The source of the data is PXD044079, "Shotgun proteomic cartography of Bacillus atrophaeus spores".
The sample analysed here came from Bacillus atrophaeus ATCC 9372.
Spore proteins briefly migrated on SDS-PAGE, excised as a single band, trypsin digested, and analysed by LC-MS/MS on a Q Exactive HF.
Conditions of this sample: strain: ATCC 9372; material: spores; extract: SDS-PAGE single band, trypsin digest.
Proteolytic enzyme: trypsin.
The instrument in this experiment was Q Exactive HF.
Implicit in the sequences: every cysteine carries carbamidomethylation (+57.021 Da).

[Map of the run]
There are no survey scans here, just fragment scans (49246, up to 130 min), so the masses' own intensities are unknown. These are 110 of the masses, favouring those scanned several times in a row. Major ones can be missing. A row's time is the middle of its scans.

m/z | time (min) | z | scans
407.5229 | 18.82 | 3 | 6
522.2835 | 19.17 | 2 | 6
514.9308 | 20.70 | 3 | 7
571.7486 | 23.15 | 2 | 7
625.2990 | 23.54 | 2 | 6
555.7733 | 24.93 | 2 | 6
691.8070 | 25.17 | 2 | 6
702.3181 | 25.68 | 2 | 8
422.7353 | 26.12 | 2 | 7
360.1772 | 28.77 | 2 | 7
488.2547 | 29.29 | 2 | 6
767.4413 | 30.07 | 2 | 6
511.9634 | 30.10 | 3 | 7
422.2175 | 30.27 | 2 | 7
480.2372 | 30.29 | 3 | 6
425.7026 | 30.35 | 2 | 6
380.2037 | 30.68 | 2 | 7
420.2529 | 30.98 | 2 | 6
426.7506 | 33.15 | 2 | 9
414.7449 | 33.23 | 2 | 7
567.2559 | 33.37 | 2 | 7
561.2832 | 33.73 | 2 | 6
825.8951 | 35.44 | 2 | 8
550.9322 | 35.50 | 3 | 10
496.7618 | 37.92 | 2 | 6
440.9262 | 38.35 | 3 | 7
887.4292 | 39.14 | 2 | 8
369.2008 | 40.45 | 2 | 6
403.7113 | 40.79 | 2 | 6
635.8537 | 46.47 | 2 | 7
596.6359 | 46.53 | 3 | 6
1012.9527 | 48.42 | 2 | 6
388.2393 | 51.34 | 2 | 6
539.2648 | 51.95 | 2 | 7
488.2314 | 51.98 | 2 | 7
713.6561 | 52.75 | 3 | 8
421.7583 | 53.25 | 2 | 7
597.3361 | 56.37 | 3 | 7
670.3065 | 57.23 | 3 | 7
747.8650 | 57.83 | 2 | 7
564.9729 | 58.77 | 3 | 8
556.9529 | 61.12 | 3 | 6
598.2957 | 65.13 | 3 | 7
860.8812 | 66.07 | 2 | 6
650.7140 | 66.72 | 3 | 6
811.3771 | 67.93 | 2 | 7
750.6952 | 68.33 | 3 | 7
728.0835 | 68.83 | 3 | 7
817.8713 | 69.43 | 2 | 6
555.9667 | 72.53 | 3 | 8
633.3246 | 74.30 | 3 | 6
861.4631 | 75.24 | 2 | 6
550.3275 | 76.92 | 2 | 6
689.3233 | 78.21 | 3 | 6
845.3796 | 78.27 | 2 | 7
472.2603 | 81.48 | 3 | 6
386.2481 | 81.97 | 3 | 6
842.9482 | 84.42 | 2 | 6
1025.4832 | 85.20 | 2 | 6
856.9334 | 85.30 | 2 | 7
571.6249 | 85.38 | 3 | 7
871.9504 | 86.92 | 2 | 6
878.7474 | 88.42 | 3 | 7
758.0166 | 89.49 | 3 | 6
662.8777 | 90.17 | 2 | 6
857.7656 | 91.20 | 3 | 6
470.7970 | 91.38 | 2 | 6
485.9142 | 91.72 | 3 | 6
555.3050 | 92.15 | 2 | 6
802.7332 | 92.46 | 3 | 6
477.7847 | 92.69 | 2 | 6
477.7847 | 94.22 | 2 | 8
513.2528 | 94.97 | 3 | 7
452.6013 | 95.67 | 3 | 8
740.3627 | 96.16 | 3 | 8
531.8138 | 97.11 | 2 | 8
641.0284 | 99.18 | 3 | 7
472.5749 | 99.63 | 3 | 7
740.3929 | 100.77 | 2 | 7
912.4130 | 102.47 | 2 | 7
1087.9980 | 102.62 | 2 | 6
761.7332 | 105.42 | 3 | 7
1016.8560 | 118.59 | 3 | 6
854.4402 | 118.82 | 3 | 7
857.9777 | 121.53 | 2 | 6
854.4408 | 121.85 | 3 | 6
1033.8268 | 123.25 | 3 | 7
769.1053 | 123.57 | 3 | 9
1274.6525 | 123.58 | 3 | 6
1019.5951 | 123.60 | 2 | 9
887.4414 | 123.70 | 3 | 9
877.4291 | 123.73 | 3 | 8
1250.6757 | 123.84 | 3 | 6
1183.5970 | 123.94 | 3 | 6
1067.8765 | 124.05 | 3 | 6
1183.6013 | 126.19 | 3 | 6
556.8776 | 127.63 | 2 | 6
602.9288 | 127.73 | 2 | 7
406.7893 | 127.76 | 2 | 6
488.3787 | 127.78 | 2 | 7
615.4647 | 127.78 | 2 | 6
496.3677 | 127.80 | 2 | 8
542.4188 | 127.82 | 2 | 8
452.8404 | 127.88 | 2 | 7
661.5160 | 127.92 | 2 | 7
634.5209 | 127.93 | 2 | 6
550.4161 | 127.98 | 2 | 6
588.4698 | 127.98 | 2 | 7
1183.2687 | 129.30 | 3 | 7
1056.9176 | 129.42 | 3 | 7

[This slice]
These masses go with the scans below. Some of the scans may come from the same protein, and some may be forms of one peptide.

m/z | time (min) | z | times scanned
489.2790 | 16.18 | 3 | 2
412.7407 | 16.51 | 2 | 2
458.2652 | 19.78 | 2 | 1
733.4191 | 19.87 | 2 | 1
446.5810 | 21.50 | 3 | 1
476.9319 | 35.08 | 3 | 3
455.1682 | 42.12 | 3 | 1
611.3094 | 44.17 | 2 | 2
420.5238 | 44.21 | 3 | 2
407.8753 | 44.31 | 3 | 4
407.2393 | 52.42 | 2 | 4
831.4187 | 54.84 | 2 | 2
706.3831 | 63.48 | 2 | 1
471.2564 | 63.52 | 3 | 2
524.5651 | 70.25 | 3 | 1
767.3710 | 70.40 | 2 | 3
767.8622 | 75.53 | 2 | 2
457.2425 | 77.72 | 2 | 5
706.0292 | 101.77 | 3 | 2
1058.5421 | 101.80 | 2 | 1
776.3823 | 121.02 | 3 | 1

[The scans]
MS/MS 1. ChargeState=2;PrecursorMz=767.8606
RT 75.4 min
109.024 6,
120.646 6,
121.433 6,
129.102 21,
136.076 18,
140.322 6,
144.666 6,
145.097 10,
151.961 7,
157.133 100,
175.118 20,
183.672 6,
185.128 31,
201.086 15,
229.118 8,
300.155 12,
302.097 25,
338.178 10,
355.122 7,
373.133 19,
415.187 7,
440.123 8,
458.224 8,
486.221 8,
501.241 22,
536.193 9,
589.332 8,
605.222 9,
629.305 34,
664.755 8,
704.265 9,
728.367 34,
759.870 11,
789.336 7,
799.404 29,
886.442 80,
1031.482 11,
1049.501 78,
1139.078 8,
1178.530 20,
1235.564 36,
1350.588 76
Ion assignments: y1 +R 175.118; y2 +Y 338.178; y3 +Y 501.241; y4 +Q 629.305; y5 +V 728.367; y6 +A 799.404; y7 +S 886.442; y8 +Y 1049.501; y9 +E 1178.530; y10 +G 1235.564; y11 +N(deam) 1350.588; b2 +AI 185.128; b3 +N(deam) 300.155; b5 +GE 486.221; y8-H2O 1031.482; b8-H2O 789.336; a2 157.133; a5 458.224; int(IN(deam)) 229.118; int(N(deam)GE) 302.097; immonium Y 136.076
What it could be:
#1 AIN(deam)GEYSAVQYYR: 0.99
Protein: Electron carrier protein (BATR1942_02915, A0ABN3Z7X8)

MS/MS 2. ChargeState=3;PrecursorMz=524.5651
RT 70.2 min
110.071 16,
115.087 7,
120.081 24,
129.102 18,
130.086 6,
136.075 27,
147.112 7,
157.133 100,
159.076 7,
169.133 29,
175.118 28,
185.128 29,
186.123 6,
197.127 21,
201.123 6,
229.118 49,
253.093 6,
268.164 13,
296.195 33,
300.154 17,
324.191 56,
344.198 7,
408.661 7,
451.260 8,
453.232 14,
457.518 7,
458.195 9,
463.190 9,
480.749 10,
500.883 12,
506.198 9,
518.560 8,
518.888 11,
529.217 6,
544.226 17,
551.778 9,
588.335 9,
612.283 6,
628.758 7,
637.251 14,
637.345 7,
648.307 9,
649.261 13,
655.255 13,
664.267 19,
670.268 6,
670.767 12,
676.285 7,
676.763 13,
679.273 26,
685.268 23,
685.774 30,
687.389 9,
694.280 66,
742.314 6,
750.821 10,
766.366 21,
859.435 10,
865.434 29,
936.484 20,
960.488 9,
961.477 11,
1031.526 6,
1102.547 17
Ion assignments: no ion series assigned
What it could be: unassigned

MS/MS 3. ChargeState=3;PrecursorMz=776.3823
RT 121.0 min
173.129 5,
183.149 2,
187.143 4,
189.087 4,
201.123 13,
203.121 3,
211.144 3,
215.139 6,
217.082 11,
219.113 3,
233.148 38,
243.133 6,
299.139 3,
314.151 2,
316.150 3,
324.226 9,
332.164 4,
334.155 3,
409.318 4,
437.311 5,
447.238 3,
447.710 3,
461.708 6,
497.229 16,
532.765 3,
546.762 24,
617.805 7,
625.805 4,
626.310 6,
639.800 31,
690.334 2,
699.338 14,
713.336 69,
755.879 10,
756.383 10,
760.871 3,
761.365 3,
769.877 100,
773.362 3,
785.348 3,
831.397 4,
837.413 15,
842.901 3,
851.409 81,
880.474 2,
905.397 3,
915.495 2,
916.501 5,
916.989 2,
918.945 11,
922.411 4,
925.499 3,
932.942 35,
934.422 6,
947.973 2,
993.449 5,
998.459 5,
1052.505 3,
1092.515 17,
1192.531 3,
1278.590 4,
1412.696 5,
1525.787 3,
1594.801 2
Ion assignments: y2 +TL 233.148; b7 785.348; b8 +H 922.411; b8^2+ 461.708; b9 +A 993.449; b9^2+ 497.229; b10 +V 1092.515; b10^2+ 546.762; b11 +W 1278.590; b11^2+ 639.800; b12^2+ +F 713.336; b13^2+ +L 769.877; b14^2+ +Y 851.409; b15^2+ +Y 932.942; b16^2+ +M 998.459; y2-H2O 215.139; b13-H2O^2+ 760.871; b13-NH3^2+ 761.365; b14-NH3^2+ 842.901; int(VT-CO) 173.129; int(VT) 201.123; int(MVT-H2O) 314.151; int(MVT) 332.164; int(WF) 334.155; int(WFL) 447.238
What it could be:
#1 AARDEQNHAVWFLYYMVTL: 0.99
Protein: Electron carrier protein (BATR1942_02915, A0ABN3Z7X8)

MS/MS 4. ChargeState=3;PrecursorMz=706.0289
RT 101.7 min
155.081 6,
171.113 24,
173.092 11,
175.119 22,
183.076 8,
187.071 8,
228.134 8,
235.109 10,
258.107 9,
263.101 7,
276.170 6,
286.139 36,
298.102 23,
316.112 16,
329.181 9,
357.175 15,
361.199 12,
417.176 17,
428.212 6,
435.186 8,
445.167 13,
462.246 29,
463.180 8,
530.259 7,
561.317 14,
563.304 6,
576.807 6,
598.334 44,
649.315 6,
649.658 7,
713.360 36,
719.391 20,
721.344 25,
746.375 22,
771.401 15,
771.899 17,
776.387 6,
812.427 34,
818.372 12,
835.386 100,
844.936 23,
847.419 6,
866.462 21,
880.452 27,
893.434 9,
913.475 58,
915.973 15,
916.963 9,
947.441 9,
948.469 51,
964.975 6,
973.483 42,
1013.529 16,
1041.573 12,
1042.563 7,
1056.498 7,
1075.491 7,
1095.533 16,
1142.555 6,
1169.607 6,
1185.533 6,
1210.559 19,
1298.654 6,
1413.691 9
Ion assignments: y1 +R 175.119; y4 +FYL 598.334; y5 +D 713.360; y6 +V 812.427; y7 +T 913.475; y8 +K 1041.573; y10 +EQ 1298.654; y11 +D 1413.691; y12^2+ +K 771.401; y13^2+ +F 844.936; y14^2+ +A 880.452; y15^2+ +A 915.973; y16^2+ +D 973.483; b2 +GL 171.113; b3 +D 286.139; b4 +A 357.175; b5 +A 428.212; b9 947.441; b10 +Q 1075.491; y9-NH3^2+ 576.807; y16-NH3^2+ 964.975; a4 329.181; int(DA) 187.071; int(DF-CO) 235.109; int(EQ) 258.107; int(DF) 263.101; int(FK) 276.170; y12^2+ iso1 771.899
What it could be:
#1 GLDAAFKDEQKTVDFYLR: 0.99
Protein: Electron carrier protein (BATR1942_02915, A0ABN3Z7X8)

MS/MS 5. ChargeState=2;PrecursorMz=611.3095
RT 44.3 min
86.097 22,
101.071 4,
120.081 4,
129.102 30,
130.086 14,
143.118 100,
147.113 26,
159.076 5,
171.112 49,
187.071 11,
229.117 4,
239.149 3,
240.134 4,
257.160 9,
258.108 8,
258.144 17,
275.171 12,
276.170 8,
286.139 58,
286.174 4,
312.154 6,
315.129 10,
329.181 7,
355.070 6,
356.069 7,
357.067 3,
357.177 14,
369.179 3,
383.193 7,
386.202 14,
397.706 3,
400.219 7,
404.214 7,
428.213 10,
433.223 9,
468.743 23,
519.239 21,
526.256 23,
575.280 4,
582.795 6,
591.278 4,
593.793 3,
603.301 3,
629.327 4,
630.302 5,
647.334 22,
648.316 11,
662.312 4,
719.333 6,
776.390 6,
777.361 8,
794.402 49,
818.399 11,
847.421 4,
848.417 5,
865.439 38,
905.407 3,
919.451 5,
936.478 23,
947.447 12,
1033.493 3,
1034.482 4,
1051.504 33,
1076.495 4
Compared with scan 4, this peptide measures about 894.46 Da lighter. The peaks in common include scan 4's b2, b3, b4, b5 and b9. Shifted by that mass, divided by the ion's charge: that scan's y8 to 147.113 (y1 here), y11 to 519.239 (y4 here), y13^2+ to 397.706 (y6^2+ here), y14^2+ to 433.223 (y7^2+ here), y15^2+ to 468.743 (y8^2+ here).
Ion assignments: y1 +K 147.113; y2 +Q 275.171; y3 +E 404.214; y4 +D 519.239; y5 +K 647.334; y6 +F 794.402; y6^2+ 397.706; y7 +A 865.439; y7^2+ 433.223; y8 +A 936.478; y8^2+ 468.743; y9 +D 1051.504; y9^2+ 526.256; y10^2+ +L 582.795; b2 +GL 171.112; b3 +D 286.139; b4 +A 357.177; b5 +A 428.213; b6 +F 575.280; b8 +KD 818.399; b9 +E 947.447; y1-H2O 129.102; y1-NH3 130.086; y2-H2O 257.160; y3-H2O 386.202; y5-H2O 629.327; y5-NH3 630.302; y6-H2O 776.390; y7-NH3 848.417; y8-NH3 919.451; y9-H2O 1033.493; y9-NH3 1034.482; a2 143.118; a3 258.144; a4 329.181; a5 400.219; int(DA-CO) 159.076; int(DA) 187.071; int(LD) 229.117; int(EQ) 258.108; int(FK) 276.170; immonium L/I 86.097; immonium Q 101.071; immonium F 120.081
What it could be:
#1 GLDAAFKDEQK: 0.99
Protein: Electron carrier protein (BATR1942_02915, A0ABN3Z7X8)

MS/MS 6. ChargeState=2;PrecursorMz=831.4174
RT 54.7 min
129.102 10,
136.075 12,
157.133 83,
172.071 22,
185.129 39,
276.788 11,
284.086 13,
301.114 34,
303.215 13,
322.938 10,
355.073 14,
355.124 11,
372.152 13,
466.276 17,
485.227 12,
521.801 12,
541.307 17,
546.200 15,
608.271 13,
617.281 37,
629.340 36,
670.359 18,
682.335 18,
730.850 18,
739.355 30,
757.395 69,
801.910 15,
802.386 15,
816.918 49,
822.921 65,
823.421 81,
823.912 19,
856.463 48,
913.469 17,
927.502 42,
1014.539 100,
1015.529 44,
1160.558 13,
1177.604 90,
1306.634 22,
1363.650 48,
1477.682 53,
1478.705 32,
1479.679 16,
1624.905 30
Ion assignments: y2 +RK 303.215; y3 +Y 466.276; y4 +Y 629.340; y5 +Q 757.395; y6 +V 856.463; y7 +A 927.502; y8 +S 1014.539; y9 +Y 1177.604; y10 +E 1306.634; y11 +G 1363.650; y11^2+ 682.335; y12 +N 1477.682; y12^2+ 739.355; b2 +AI 185.129; b5 +NGE 485.227; y1-H2O 129.102; y9-NH3 1160.558; y12-NH3^2+ 730.850; a2 157.133; int(NG) 172.071; int(NGE) 301.114; immonium Y 136.075
What it could be:
#1 AINGEYSAVQYYRK: 0.99
Protein: Electron carrier protein (BATR1942_02915, A0ABN3Z7X8)

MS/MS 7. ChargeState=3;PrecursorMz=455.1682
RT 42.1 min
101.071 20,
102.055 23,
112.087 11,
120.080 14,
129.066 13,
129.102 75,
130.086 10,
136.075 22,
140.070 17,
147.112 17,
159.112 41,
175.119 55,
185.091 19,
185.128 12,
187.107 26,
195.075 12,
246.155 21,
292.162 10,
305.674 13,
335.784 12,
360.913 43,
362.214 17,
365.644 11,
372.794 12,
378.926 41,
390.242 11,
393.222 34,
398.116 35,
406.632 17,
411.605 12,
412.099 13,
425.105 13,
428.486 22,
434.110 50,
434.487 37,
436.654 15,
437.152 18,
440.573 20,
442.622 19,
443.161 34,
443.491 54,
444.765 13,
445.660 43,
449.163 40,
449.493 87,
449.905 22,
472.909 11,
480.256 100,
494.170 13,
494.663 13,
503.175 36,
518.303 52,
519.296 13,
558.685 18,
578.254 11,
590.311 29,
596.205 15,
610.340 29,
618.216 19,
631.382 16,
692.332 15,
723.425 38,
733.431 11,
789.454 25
Ion assignments: y1 +R 175.119; y2 +A 246.155; y3 +F 393.222; y4 +S 480.256; y6^2+ +PD(ca) 365.644; y7^2+ +C 445.660; y8^2+ +D 503.175; y8^3+ 335.784; y10^2+ +TE 618.216; y7-H2O^2+ 436.654; y7-NH3^2+ 437.152; y8-H2O^2+ 494.170; y8-NH3^2+ 494.663; y9-H2O^2+ 558.685; a1 101.071; prec-H2O^3+ 449.163; prec-NH3^3+ 449.493; immonium E 102.055; immonium R-NH3 112.087; immonium F 120.080
What it could be:
#1 QTEDCPDSFAR and a calcium ion in place of two protons (+37.947 Da), position not fixed by the fragments: 0.90
Protein: Electron carrier protein (BATR1942_02915, A0ABN3Z7X8)

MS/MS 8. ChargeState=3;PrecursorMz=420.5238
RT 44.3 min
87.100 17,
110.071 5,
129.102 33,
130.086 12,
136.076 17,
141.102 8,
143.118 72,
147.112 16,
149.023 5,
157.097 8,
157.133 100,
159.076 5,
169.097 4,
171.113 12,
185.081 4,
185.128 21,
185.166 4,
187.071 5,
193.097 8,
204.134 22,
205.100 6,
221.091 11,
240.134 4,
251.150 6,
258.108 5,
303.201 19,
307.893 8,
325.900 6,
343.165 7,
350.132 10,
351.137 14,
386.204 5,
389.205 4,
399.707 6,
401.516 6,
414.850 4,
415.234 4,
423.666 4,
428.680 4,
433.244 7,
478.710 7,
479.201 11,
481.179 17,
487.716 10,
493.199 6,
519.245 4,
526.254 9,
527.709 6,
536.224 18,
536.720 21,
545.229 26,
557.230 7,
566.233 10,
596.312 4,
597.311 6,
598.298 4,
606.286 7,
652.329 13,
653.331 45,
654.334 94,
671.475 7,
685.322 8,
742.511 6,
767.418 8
Against scan 5, the neutral mass is about 37.95 Da heavier. The peaks in common include that scan's b2, y1 and y4. Shifted by that mass, divided by the ion's charge: scan 5's y9^2+ to 545.229.
Ion assignments: y1 +K 147.112; y4 +DEQ 519.245; y9^2+ 545.229; y10^3+ +L 401.516; b2 +GL 171.113; b8^2+ 428.680; b9^2+ +E 493.199; b10^2+ +Q 557.230; y1-H2O 129.102; y1-NH3 130.086; y3-H2O 386.204; y9-H2O^2+ 536.224; y9-NH3^2+ 536.720; a2 143.118; prec-NH3^3+ 414.850
What it could be:
#1 GLDAAFKDEQK + a calcium ion in place of two protons (+37.947 Da) (site open): 0.90
Protein: Electron carrier protein (BATR1942_02915, A0ABN3Z7X8)

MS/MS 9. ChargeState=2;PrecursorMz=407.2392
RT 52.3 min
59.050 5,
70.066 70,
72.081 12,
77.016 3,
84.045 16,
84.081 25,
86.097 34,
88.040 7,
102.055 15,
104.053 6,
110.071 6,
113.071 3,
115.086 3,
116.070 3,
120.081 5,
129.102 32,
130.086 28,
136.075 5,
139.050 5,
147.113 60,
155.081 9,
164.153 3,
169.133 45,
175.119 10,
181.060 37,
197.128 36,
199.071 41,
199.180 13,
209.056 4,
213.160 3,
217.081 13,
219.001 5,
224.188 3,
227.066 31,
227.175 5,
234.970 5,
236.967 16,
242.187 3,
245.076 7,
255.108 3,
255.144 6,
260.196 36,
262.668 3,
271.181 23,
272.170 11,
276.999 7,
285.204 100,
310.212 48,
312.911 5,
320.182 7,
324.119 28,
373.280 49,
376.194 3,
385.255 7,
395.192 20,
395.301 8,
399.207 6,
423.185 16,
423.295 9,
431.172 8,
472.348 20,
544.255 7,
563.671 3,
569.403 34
Ion assignments: y1 +K 147.113; y2 +I 260.196; y3 +L 373.280; y4 +V 472.348; y5 +P 569.403; y5^2+ 285.204; b2 +ED 245.076; y1-H2O 129.102; y1-NH3 130.086; y2-H2O 242.187; b2-H2O 227.066; b3-H2O 324.119; b4-H2O 423.185; a1 102.055; a2 217.081; int(PV-CO) 169.133; int(PV) 197.128; int(LI-CO) 199.180; int(VL) 213.160; int(LI) 227.175; int(PVL) 310.212; int(PVLI) 423.295; immonium P 70.066; immonium V 72.081; immonium E-H2O 84.045; immonium K-NH3 84.081; immonium L/I 86.097; immonium D 88.040
What it could be:
#1 EDPVLIK: 0.99
Protein: Electron carrier protein (BATR1942_02915, A0ABN3Z7X8)

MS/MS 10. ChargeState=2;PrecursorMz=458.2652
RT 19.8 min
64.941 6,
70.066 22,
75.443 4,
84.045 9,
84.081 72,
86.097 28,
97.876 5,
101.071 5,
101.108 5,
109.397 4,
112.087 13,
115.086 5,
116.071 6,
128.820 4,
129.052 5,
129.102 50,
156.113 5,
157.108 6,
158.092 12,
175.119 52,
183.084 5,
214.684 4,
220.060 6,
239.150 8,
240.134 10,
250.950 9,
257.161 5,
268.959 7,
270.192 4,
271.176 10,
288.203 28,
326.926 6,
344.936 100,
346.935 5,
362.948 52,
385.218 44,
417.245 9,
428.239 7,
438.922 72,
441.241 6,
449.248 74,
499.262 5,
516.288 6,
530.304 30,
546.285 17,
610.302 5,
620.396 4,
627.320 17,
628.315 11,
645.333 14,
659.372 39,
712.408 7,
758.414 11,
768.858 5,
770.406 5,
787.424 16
Ion assignments: y1 +R 175.119; y2 +I 288.203; y3 +E 417.245; y4 +E 546.285; y5 +I 659.372; y6 +Q 787.424; b2 +KQ 257.161; y1-H2O 157.108; y1-NH3 158.092; y2-H2O 270.192; y2-NH3 271.176; y6-NH3 770.406; b2-H2O 239.150; b2-NH3 240.134; a1 101.108; immonium E-H2O 84.045; immonium K-NH3 84.081; immonium L/I 86.097; immonium Q 101.071; immonium R-NH3 112.087
What it could be:
#1 KQIEEIR: 0.99
Protein: Electron carrier protein (BATR1942_02915, A0ABN3Z7X8)

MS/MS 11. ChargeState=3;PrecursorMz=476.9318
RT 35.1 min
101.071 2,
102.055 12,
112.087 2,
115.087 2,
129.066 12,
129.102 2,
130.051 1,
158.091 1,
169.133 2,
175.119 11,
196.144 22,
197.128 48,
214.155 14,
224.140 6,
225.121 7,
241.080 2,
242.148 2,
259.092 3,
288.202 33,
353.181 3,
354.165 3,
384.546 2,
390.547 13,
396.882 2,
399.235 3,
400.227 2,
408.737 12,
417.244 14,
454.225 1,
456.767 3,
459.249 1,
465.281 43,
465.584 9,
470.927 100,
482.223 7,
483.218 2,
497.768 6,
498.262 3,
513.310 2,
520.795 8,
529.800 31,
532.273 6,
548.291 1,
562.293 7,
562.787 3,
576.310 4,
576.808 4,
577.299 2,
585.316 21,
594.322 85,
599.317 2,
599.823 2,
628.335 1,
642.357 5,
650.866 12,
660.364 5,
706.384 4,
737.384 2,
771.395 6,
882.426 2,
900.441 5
Ion assignments: y1 +R 175.119; y2 +L 288.202; y3 +E 417.244; y4 +D 532.273; y5 +K 660.364; y6^2+ +R 408.737; y7^2+ +I 465.281; y8^2+ +E 529.800; y9^2+ +E 594.322; y10^2+ +I 650.866; b2 +QI 242.148; y1-NH3 158.091; y3-H2O 399.235; y5-H2O 642.357; y7-NH3^2+ 456.767; y8-H2O^2+ 520.795; y9-H2O^2+ 585.316; b2-H2O 224.140; b2-NH3 225.121; b3-H2O 353.181; b3-NH3 354.165; b4-H2O 482.223; b8-H2O^2+ 497.768; b8-NH3^2+ 498.262; b9-H2O^2+ 562.293; b9-NH3^2+ 562.787; a1 101.071; a2 214.155; prec-H2O^3+ 470.927; int(EE-H2O) 241.080; int(EE) 259.092; int(RKD) 400.227; int(IRKD) 513.310; immonium E 102.055; immonium R-NH3 112.087
What it could be:
#1 QIEEIRKDELR: 0.99
Protein: Electron carrier protein (BATR1942_02915, A0ABN3Z7X8)

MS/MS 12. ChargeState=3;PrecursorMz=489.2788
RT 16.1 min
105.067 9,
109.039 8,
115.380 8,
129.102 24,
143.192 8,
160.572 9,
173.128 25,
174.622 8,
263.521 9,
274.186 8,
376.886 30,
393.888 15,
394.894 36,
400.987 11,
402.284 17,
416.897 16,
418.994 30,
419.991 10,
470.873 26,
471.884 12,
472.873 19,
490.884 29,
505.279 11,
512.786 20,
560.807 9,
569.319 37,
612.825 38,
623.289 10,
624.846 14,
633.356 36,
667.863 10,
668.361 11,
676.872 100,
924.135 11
Ion assignments: no ion series assigned
What it could be: unknown

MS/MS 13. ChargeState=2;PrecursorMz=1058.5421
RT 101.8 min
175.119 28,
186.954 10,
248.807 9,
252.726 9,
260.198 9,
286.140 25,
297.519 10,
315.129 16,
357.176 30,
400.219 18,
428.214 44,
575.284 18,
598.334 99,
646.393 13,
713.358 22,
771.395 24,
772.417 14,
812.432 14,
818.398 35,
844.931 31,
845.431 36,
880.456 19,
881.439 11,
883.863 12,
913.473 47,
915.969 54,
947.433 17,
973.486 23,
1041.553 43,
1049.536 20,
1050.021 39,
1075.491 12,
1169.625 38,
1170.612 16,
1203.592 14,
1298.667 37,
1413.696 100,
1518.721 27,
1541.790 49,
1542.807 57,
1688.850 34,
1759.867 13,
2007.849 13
Same neutral mass as scan 4, in a different charge state and at about the same time. Shared peaks include scan 4's y8, y10, y11, y12^2+, y13^2+, y14^2+, y15^2+ and y16^2+.
Ion assignments: y1 +R 175.119; y4 +FYL 598.334; y5 +D 713.358; y6 +V 812.432; y7 +T 913.473; y8 +K 1041.553; y9 +Q 1169.625; y10 +E 1298.667; y11 +D 1413.696; y12 +K 1541.790; y12^2+ 771.395; y13 +F 1688.850; y13^2+ 844.931; y14 +A 1759.867; y14^2+ 880.456; y15^2+ +A 915.969; y16^2+ +D 973.486; b3 +GLD 286.140; b4 +A 357.176; b5 +A 428.214; b6 +F 575.284; b8 +KD 818.398; b9 +E 947.433; b10 +Q 1075.491; b11 +K 1203.592; b14 +TVD 1518.721; a5 400.219; prec-H2O^2+ 1049.536; prec-NH3^2+ 1050.021; y13^2+ iso1 845.431
What it could be:
#1 GLDAAFKDEQKTVDFYLR: 0.99
Protein: Electron carrier protein (BATR1942_02915, A0ABN3Z7X8)

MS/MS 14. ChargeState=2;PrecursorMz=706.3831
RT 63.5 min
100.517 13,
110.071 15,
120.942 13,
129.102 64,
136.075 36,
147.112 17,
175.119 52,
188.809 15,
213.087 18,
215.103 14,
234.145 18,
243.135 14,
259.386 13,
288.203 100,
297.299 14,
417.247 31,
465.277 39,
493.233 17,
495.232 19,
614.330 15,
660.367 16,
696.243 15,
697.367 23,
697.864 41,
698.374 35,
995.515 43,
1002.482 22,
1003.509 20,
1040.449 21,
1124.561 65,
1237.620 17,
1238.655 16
Against scan 11, this peptide measures about 17.02 Da lighter. Shared peaks include scan 11's y1, y2, y3, y5 and y7^2+.
Ion assignments: y1 +R 175.119; y2 +L 288.203; y3 +E 417.247; y5 +KD 660.367; y7^2+ +IR 465.277; b8 995.515; b9 +E 1124.561; prec-H2O^2+ 697.367; prec-NH3^2+ 697.864; int(IE) 243.135
What it could be:
#1 (pyro)-QIEEIRKDELR: 0.95
Protein: Electron carrier protein (BATR1942_02915, A0ABN3Z7X8)

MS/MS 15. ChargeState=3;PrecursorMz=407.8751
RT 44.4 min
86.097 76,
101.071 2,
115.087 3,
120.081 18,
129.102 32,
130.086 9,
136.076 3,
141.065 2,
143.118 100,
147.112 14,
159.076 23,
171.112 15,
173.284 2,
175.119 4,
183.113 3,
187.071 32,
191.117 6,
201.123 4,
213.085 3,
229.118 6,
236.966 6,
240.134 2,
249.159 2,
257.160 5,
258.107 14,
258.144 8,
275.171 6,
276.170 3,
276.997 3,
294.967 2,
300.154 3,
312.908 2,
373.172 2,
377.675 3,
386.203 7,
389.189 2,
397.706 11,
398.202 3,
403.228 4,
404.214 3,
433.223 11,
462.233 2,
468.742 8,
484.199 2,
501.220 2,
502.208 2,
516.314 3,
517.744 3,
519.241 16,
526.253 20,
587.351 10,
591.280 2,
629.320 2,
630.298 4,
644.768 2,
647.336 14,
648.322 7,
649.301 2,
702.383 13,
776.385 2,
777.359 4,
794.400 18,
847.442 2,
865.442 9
The same neutral mass as scan 5, at another charge and at about the same time. Recurring here: scan 5's y4, y5, y6, y6^2+, y7, y7^2+, y8^2+ and y9^2+.
Ion assignments: y1 +K 147.112; y2 +Q 275.171; y3 +E 404.214; y4 +D 519.241; y5 +K 647.336; y6 +F 794.400; y6^2+ 397.706; y7 +A 865.442; y7^2+ 433.223; y8^2+ +A 468.742; y9^2+ +D 526.253; b2 +GL 171.112; y1-H2O 129.102; y1-NH3 130.086; y2-H2O 257.160; y3-H2O 386.203; y4-NH3 502.208; y5-H2O 629.320; y6-H2O 776.385; y6-NH3^2+ 389.189; y9-NH3^2+ 517.744; a2 143.118; a3 258.144; int(DA-CO) 159.076; int(DA) 187.071; int(EQ) 258.107; int(FK) 276.170; int(KDE) 373.172; int(AFKD) 462.233; immonium L/I 86.097; immonium Q 101.071; immonium F 120.081
What it could be:
#1 GLDAAFKDEQK: 0.99
Protein: Electron carrier protein (BATR1942_02915, A0ABN3Z7X8)
Likely co-fragmented peptide: IDAIVER, charge 2, m/z 408.23; its peaks: y1 175.119; b2 229.118; b3 300.154; y3 403.228; y4 516.314; y5 587.351

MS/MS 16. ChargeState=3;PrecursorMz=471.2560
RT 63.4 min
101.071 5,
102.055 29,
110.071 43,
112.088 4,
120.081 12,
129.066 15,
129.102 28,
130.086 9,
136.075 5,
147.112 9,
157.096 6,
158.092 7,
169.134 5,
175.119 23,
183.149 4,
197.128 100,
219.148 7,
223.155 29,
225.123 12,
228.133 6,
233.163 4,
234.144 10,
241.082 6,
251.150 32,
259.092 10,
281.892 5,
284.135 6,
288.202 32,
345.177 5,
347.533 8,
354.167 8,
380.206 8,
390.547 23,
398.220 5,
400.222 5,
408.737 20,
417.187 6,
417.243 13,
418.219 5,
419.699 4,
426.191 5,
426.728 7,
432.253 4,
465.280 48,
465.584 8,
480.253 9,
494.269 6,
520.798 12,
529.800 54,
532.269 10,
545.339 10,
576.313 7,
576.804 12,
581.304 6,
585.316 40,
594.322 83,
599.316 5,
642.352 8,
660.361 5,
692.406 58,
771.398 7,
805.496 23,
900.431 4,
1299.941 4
The same neutral mass as scan 14, in a different charge state and at about the same time. Shared peaks include scan 14's y1, y2, y3, y5 and y7^2+.
Ion assignments: y1 +R 175.119; y2 +L 288.202; y3 +E 417.243; y4 +D 532.269; y5 +K 660.361; y6^2+ +R 408.737; y7^2+ +I 465.280; y8^2+ +E 529.800; y9^2+ +E 594.322; b2 +(pyro)-QI 225.123; b3 +E 354.167; y1-NH3 158.092; y3-NH3 400.222; y5-H2O 642.352; y8-H2O^2+ 520.798; y9-H2O^2+ 585.316; a2 197.128; prec-NH3^3+ 465.584; int(EE-H2O) 241.082; int(EE) 259.092; immonium Q 101.071; immonium E 102.055; immonium R-NH3 112.088
What it could be:
#1 (pyro)-QIEEIRKDELR: 0.99
Protein: Electron carrier protein (BATR1942_02915, A0ABN3Z7X8)

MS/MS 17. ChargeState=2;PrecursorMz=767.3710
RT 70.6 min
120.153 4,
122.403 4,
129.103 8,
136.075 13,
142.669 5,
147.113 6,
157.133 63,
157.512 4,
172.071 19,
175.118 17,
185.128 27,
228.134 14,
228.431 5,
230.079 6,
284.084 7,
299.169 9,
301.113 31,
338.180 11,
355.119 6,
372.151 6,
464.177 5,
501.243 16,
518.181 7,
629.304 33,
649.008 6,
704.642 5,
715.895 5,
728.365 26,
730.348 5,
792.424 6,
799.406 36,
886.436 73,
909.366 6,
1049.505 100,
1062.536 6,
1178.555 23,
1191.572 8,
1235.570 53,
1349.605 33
Compared with scan 1, the neutral mass is about 0.98 Da lighter. The peaks in common include scan 1's y3, y4, y5, y6, y7, y8, y9 and y10. Moved by the same mass: that scan's b3 to 299.169, y11 to 1349.605.
Ion assignments: y1 +R 175.118; y2 +Y 338.180; y3 +Y 501.243; y4 +Q 629.304; y5 +V 728.365; y6 +A 799.406; y7 +S 886.436; y8 +Y 1049.505; y9 +E 1178.555; y10 +G 1235.570; y11 +N 1349.605; b2 +AI 185.128; b3 +N 299.169; a2 157.133; int(NG) 172.071; int(IN) 228.134; int(NGE) 301.113; int(NGEY) 464.177; immonium Y 136.075
What it could be:
#1 AINGEYSAVQYYR: 0.99
Protein: Electron carrier protein (BATR1942_02915, A0ABN3Z7X8)

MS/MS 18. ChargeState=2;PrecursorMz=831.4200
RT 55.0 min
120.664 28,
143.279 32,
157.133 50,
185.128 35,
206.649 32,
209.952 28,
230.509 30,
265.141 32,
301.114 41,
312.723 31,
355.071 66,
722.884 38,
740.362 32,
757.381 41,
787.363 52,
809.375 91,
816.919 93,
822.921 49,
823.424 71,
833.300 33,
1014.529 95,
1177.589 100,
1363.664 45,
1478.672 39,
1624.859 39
Same precursor as scan 6 and at about the same time. The peaks in common include that scan's b2, y8, y9 and y11.
Ion assignments: y8 1014.529; y9 +Y 1177.589; y11 +GE 1363.664; b2 +AI 185.128; y5-NH3 740.362; a2 157.133; prec-NH3^2+ 822.921; int(NGE) 301.114; prec-NH3^2+ iso1 823.424
What it could be:
#1 AINGEYSAVQYYRK: 0.90
Protein: Electron carrier protein (BATR1942_02915, A0ABN3Z7X8)

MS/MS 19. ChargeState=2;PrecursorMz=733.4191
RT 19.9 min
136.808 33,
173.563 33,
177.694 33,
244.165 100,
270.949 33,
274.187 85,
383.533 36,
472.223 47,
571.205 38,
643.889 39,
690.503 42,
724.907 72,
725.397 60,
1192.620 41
Ion assignments: y2 +VR 274.187; b10 1192.620; prec-NH3^2+ 724.907
What it could be:
#1 KLSQLAHREEVR: 0.60
#2 another sequence or form: 0.40
Protein: Electron carrier protein (BATR1942_02915, A0ABN3Z7X8), if the peptide is right

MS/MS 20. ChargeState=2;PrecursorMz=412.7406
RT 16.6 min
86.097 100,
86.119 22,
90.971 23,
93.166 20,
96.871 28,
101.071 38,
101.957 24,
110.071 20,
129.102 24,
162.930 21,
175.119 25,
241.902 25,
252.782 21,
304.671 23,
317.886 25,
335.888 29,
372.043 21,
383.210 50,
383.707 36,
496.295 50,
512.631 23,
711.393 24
Ion assignments: y1 +R 175.119; y3 +AH 383.210; y4 +L 496.295; y6 +SQ 711.393; immonium L/I 86.097; immonium Q 101.071; immonium H 110.071
What it could be:
#1 LSQLAHR: 0.99
Protein: Electron carrier protein (BATR1942_02915, A0ABN3Z7X8)

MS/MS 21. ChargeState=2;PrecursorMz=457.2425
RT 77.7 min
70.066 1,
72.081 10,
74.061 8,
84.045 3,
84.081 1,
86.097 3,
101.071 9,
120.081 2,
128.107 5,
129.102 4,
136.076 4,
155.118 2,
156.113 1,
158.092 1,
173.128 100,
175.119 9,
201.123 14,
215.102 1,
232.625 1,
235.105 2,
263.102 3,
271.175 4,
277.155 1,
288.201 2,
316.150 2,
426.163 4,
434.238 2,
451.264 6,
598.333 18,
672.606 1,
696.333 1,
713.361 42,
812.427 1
Against scan 4, the neutral mass is about 1202.59 Da lighter. The peaks in common include that scan's y1, y4, y5 and y6.
Ion assignments: y1 +R 175.119; y2 +L 288.201; y3 +Y 451.264; y4 +F 598.333; y5 +D 713.361; y6 +V 812.427; b2 +TV 201.123; b3 +D 316.150; y1-NH3 158.092; y2-NH3 271.175; y3-NH3 434.238; y5-NH3 696.333; a1 74.061; a2 173.128; int(VD) 215.102; int(DF-CO) 235.105; int(DF) 263.102; int(YL) 277.155; int(DFY) 426.163; immonium V 72.081; immonium L/I 86.097; immonium F 120.081; immonium Y 136.076
What it could be:
#1 TVDFYLR: 0.99
Protein: Electron carrier protein (BATR1942_02915, A0ABN3Z7X8)

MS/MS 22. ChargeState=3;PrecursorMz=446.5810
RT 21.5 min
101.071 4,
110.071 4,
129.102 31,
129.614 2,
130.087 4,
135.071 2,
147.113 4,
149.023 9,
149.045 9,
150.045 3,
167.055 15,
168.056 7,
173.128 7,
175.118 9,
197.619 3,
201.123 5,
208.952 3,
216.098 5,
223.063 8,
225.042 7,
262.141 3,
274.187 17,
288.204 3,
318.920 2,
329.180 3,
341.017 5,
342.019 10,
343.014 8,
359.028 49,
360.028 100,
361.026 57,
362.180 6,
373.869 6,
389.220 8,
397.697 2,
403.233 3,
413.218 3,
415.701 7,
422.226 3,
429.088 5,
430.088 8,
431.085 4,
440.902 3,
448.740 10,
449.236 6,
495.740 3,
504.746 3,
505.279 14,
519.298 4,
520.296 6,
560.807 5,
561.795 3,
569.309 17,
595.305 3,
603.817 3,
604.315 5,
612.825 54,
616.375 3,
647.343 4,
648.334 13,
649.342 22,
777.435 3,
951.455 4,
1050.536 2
Ion assignments: y1 +R 175.118; y2 +V 274.187; y3 +E 403.233; y6^2+ +HRE 413.218; y7^2+ +A 448.740; y8^2+ +L 505.279; y9^2+ +Q 569.309; y10^2+ +S 612.825; b2 +LS 201.123; b3 +Q 329.180; y10-H2O^2+ 603.817; y10-NH3^2+ 604.315; a2 173.128; prec-NH3^3+ 440.902; immonium Q 101.071; immonium H 110.071
What it could be:
#1 LSQLAHREEVR: 0.99
Protein: Electron carrier protein (BATR1942_02915, A0ABN3Z7X8)

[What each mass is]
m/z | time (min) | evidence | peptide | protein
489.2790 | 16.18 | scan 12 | unlabelled | -
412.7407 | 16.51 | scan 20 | LSQLAHR | Electron carrier protein (A0ABN3Z7X8)
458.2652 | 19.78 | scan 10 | KQIEEIR | Electron carrier protein (A0ABN3Z7X8)
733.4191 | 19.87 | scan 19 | KLSQLAHREEVR (uncertain) | Electron carrier protein (A0ABN3Z7X8), if the peptide is right
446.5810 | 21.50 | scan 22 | LSQLAHREEVR | Electron carrier protein (A0ABN3Z7X8)
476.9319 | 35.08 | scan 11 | QIEEIRKDELR | Electron carrier protein (A0ABN3Z7X8)
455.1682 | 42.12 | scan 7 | QTEDCPDSFAR, carrying a calcium ion in place of two protons (+37.947 Da) at an undetermined site | Electron carrier protein (A0ABN3Z7X8)
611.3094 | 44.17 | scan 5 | GLDAAFKDEQK | Electron carrier protein (A0ABN3Z7X8)
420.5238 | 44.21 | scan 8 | GLDAAFKDEQK, carrying a calcium ion in place of two protons (+37.947 Da) at an undetermined site | Electron carrier protein (A0ABN3Z7X8)
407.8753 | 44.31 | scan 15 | GLDAAFKDEQK | Electron carrier protein (A0ABN3Z7X8)
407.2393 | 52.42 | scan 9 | EDPVLIK | Electron carrier protein (A0ABN3Z7X8)
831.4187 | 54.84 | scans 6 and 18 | AINGEYSAVQYYRK | Electron carrier protein (A0ABN3Z7X8)
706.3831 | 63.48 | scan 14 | (pyro)-QIEEIRKDELR | Electron carrier protein (A0ABN3Z7X8)
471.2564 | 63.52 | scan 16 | (pyro)-QIEEIRKDELR | Electron carrier protein (A0ABN3Z7X8)
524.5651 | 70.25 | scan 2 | unlabelled | -
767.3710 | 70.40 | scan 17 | AINGEYSAVQYYR | Electron carrier protein (A0ABN3Z7X8)
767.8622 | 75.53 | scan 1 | AIN(deam)GEYSAVQYYR | Electron carrier protein (A0ABN3Z7X8)
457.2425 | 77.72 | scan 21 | TVDFYLR | Electron carrier protein (A0ABN3Z7X8)
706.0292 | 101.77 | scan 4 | GLDAAFKDEQKTVDFYLR | Electron carrier protein (A0ABN3Z7X8)
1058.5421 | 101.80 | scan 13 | GLDAAFKDEQKTVDFYLR | Electron carrier protein (A0ABN3Z7X8)
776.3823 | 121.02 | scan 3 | AARDEQNHAVWFLYYMVTL | Electron carrier protein (A0ABN3Z7X8)

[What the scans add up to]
- Scans 1, 3, 4, 5, 6, 7, 8, 9, 10, 11, 13, 14, 15, 16, 17, 18, 20, 21 and 22: 12 peptides of Electron carrier protein (BATR1942_02915, A0ABN3Z7X8). These scans cover residues 14-20, 25-61, 82-110 and 127-145 of its 145 residues. Scan 19 may belong here too.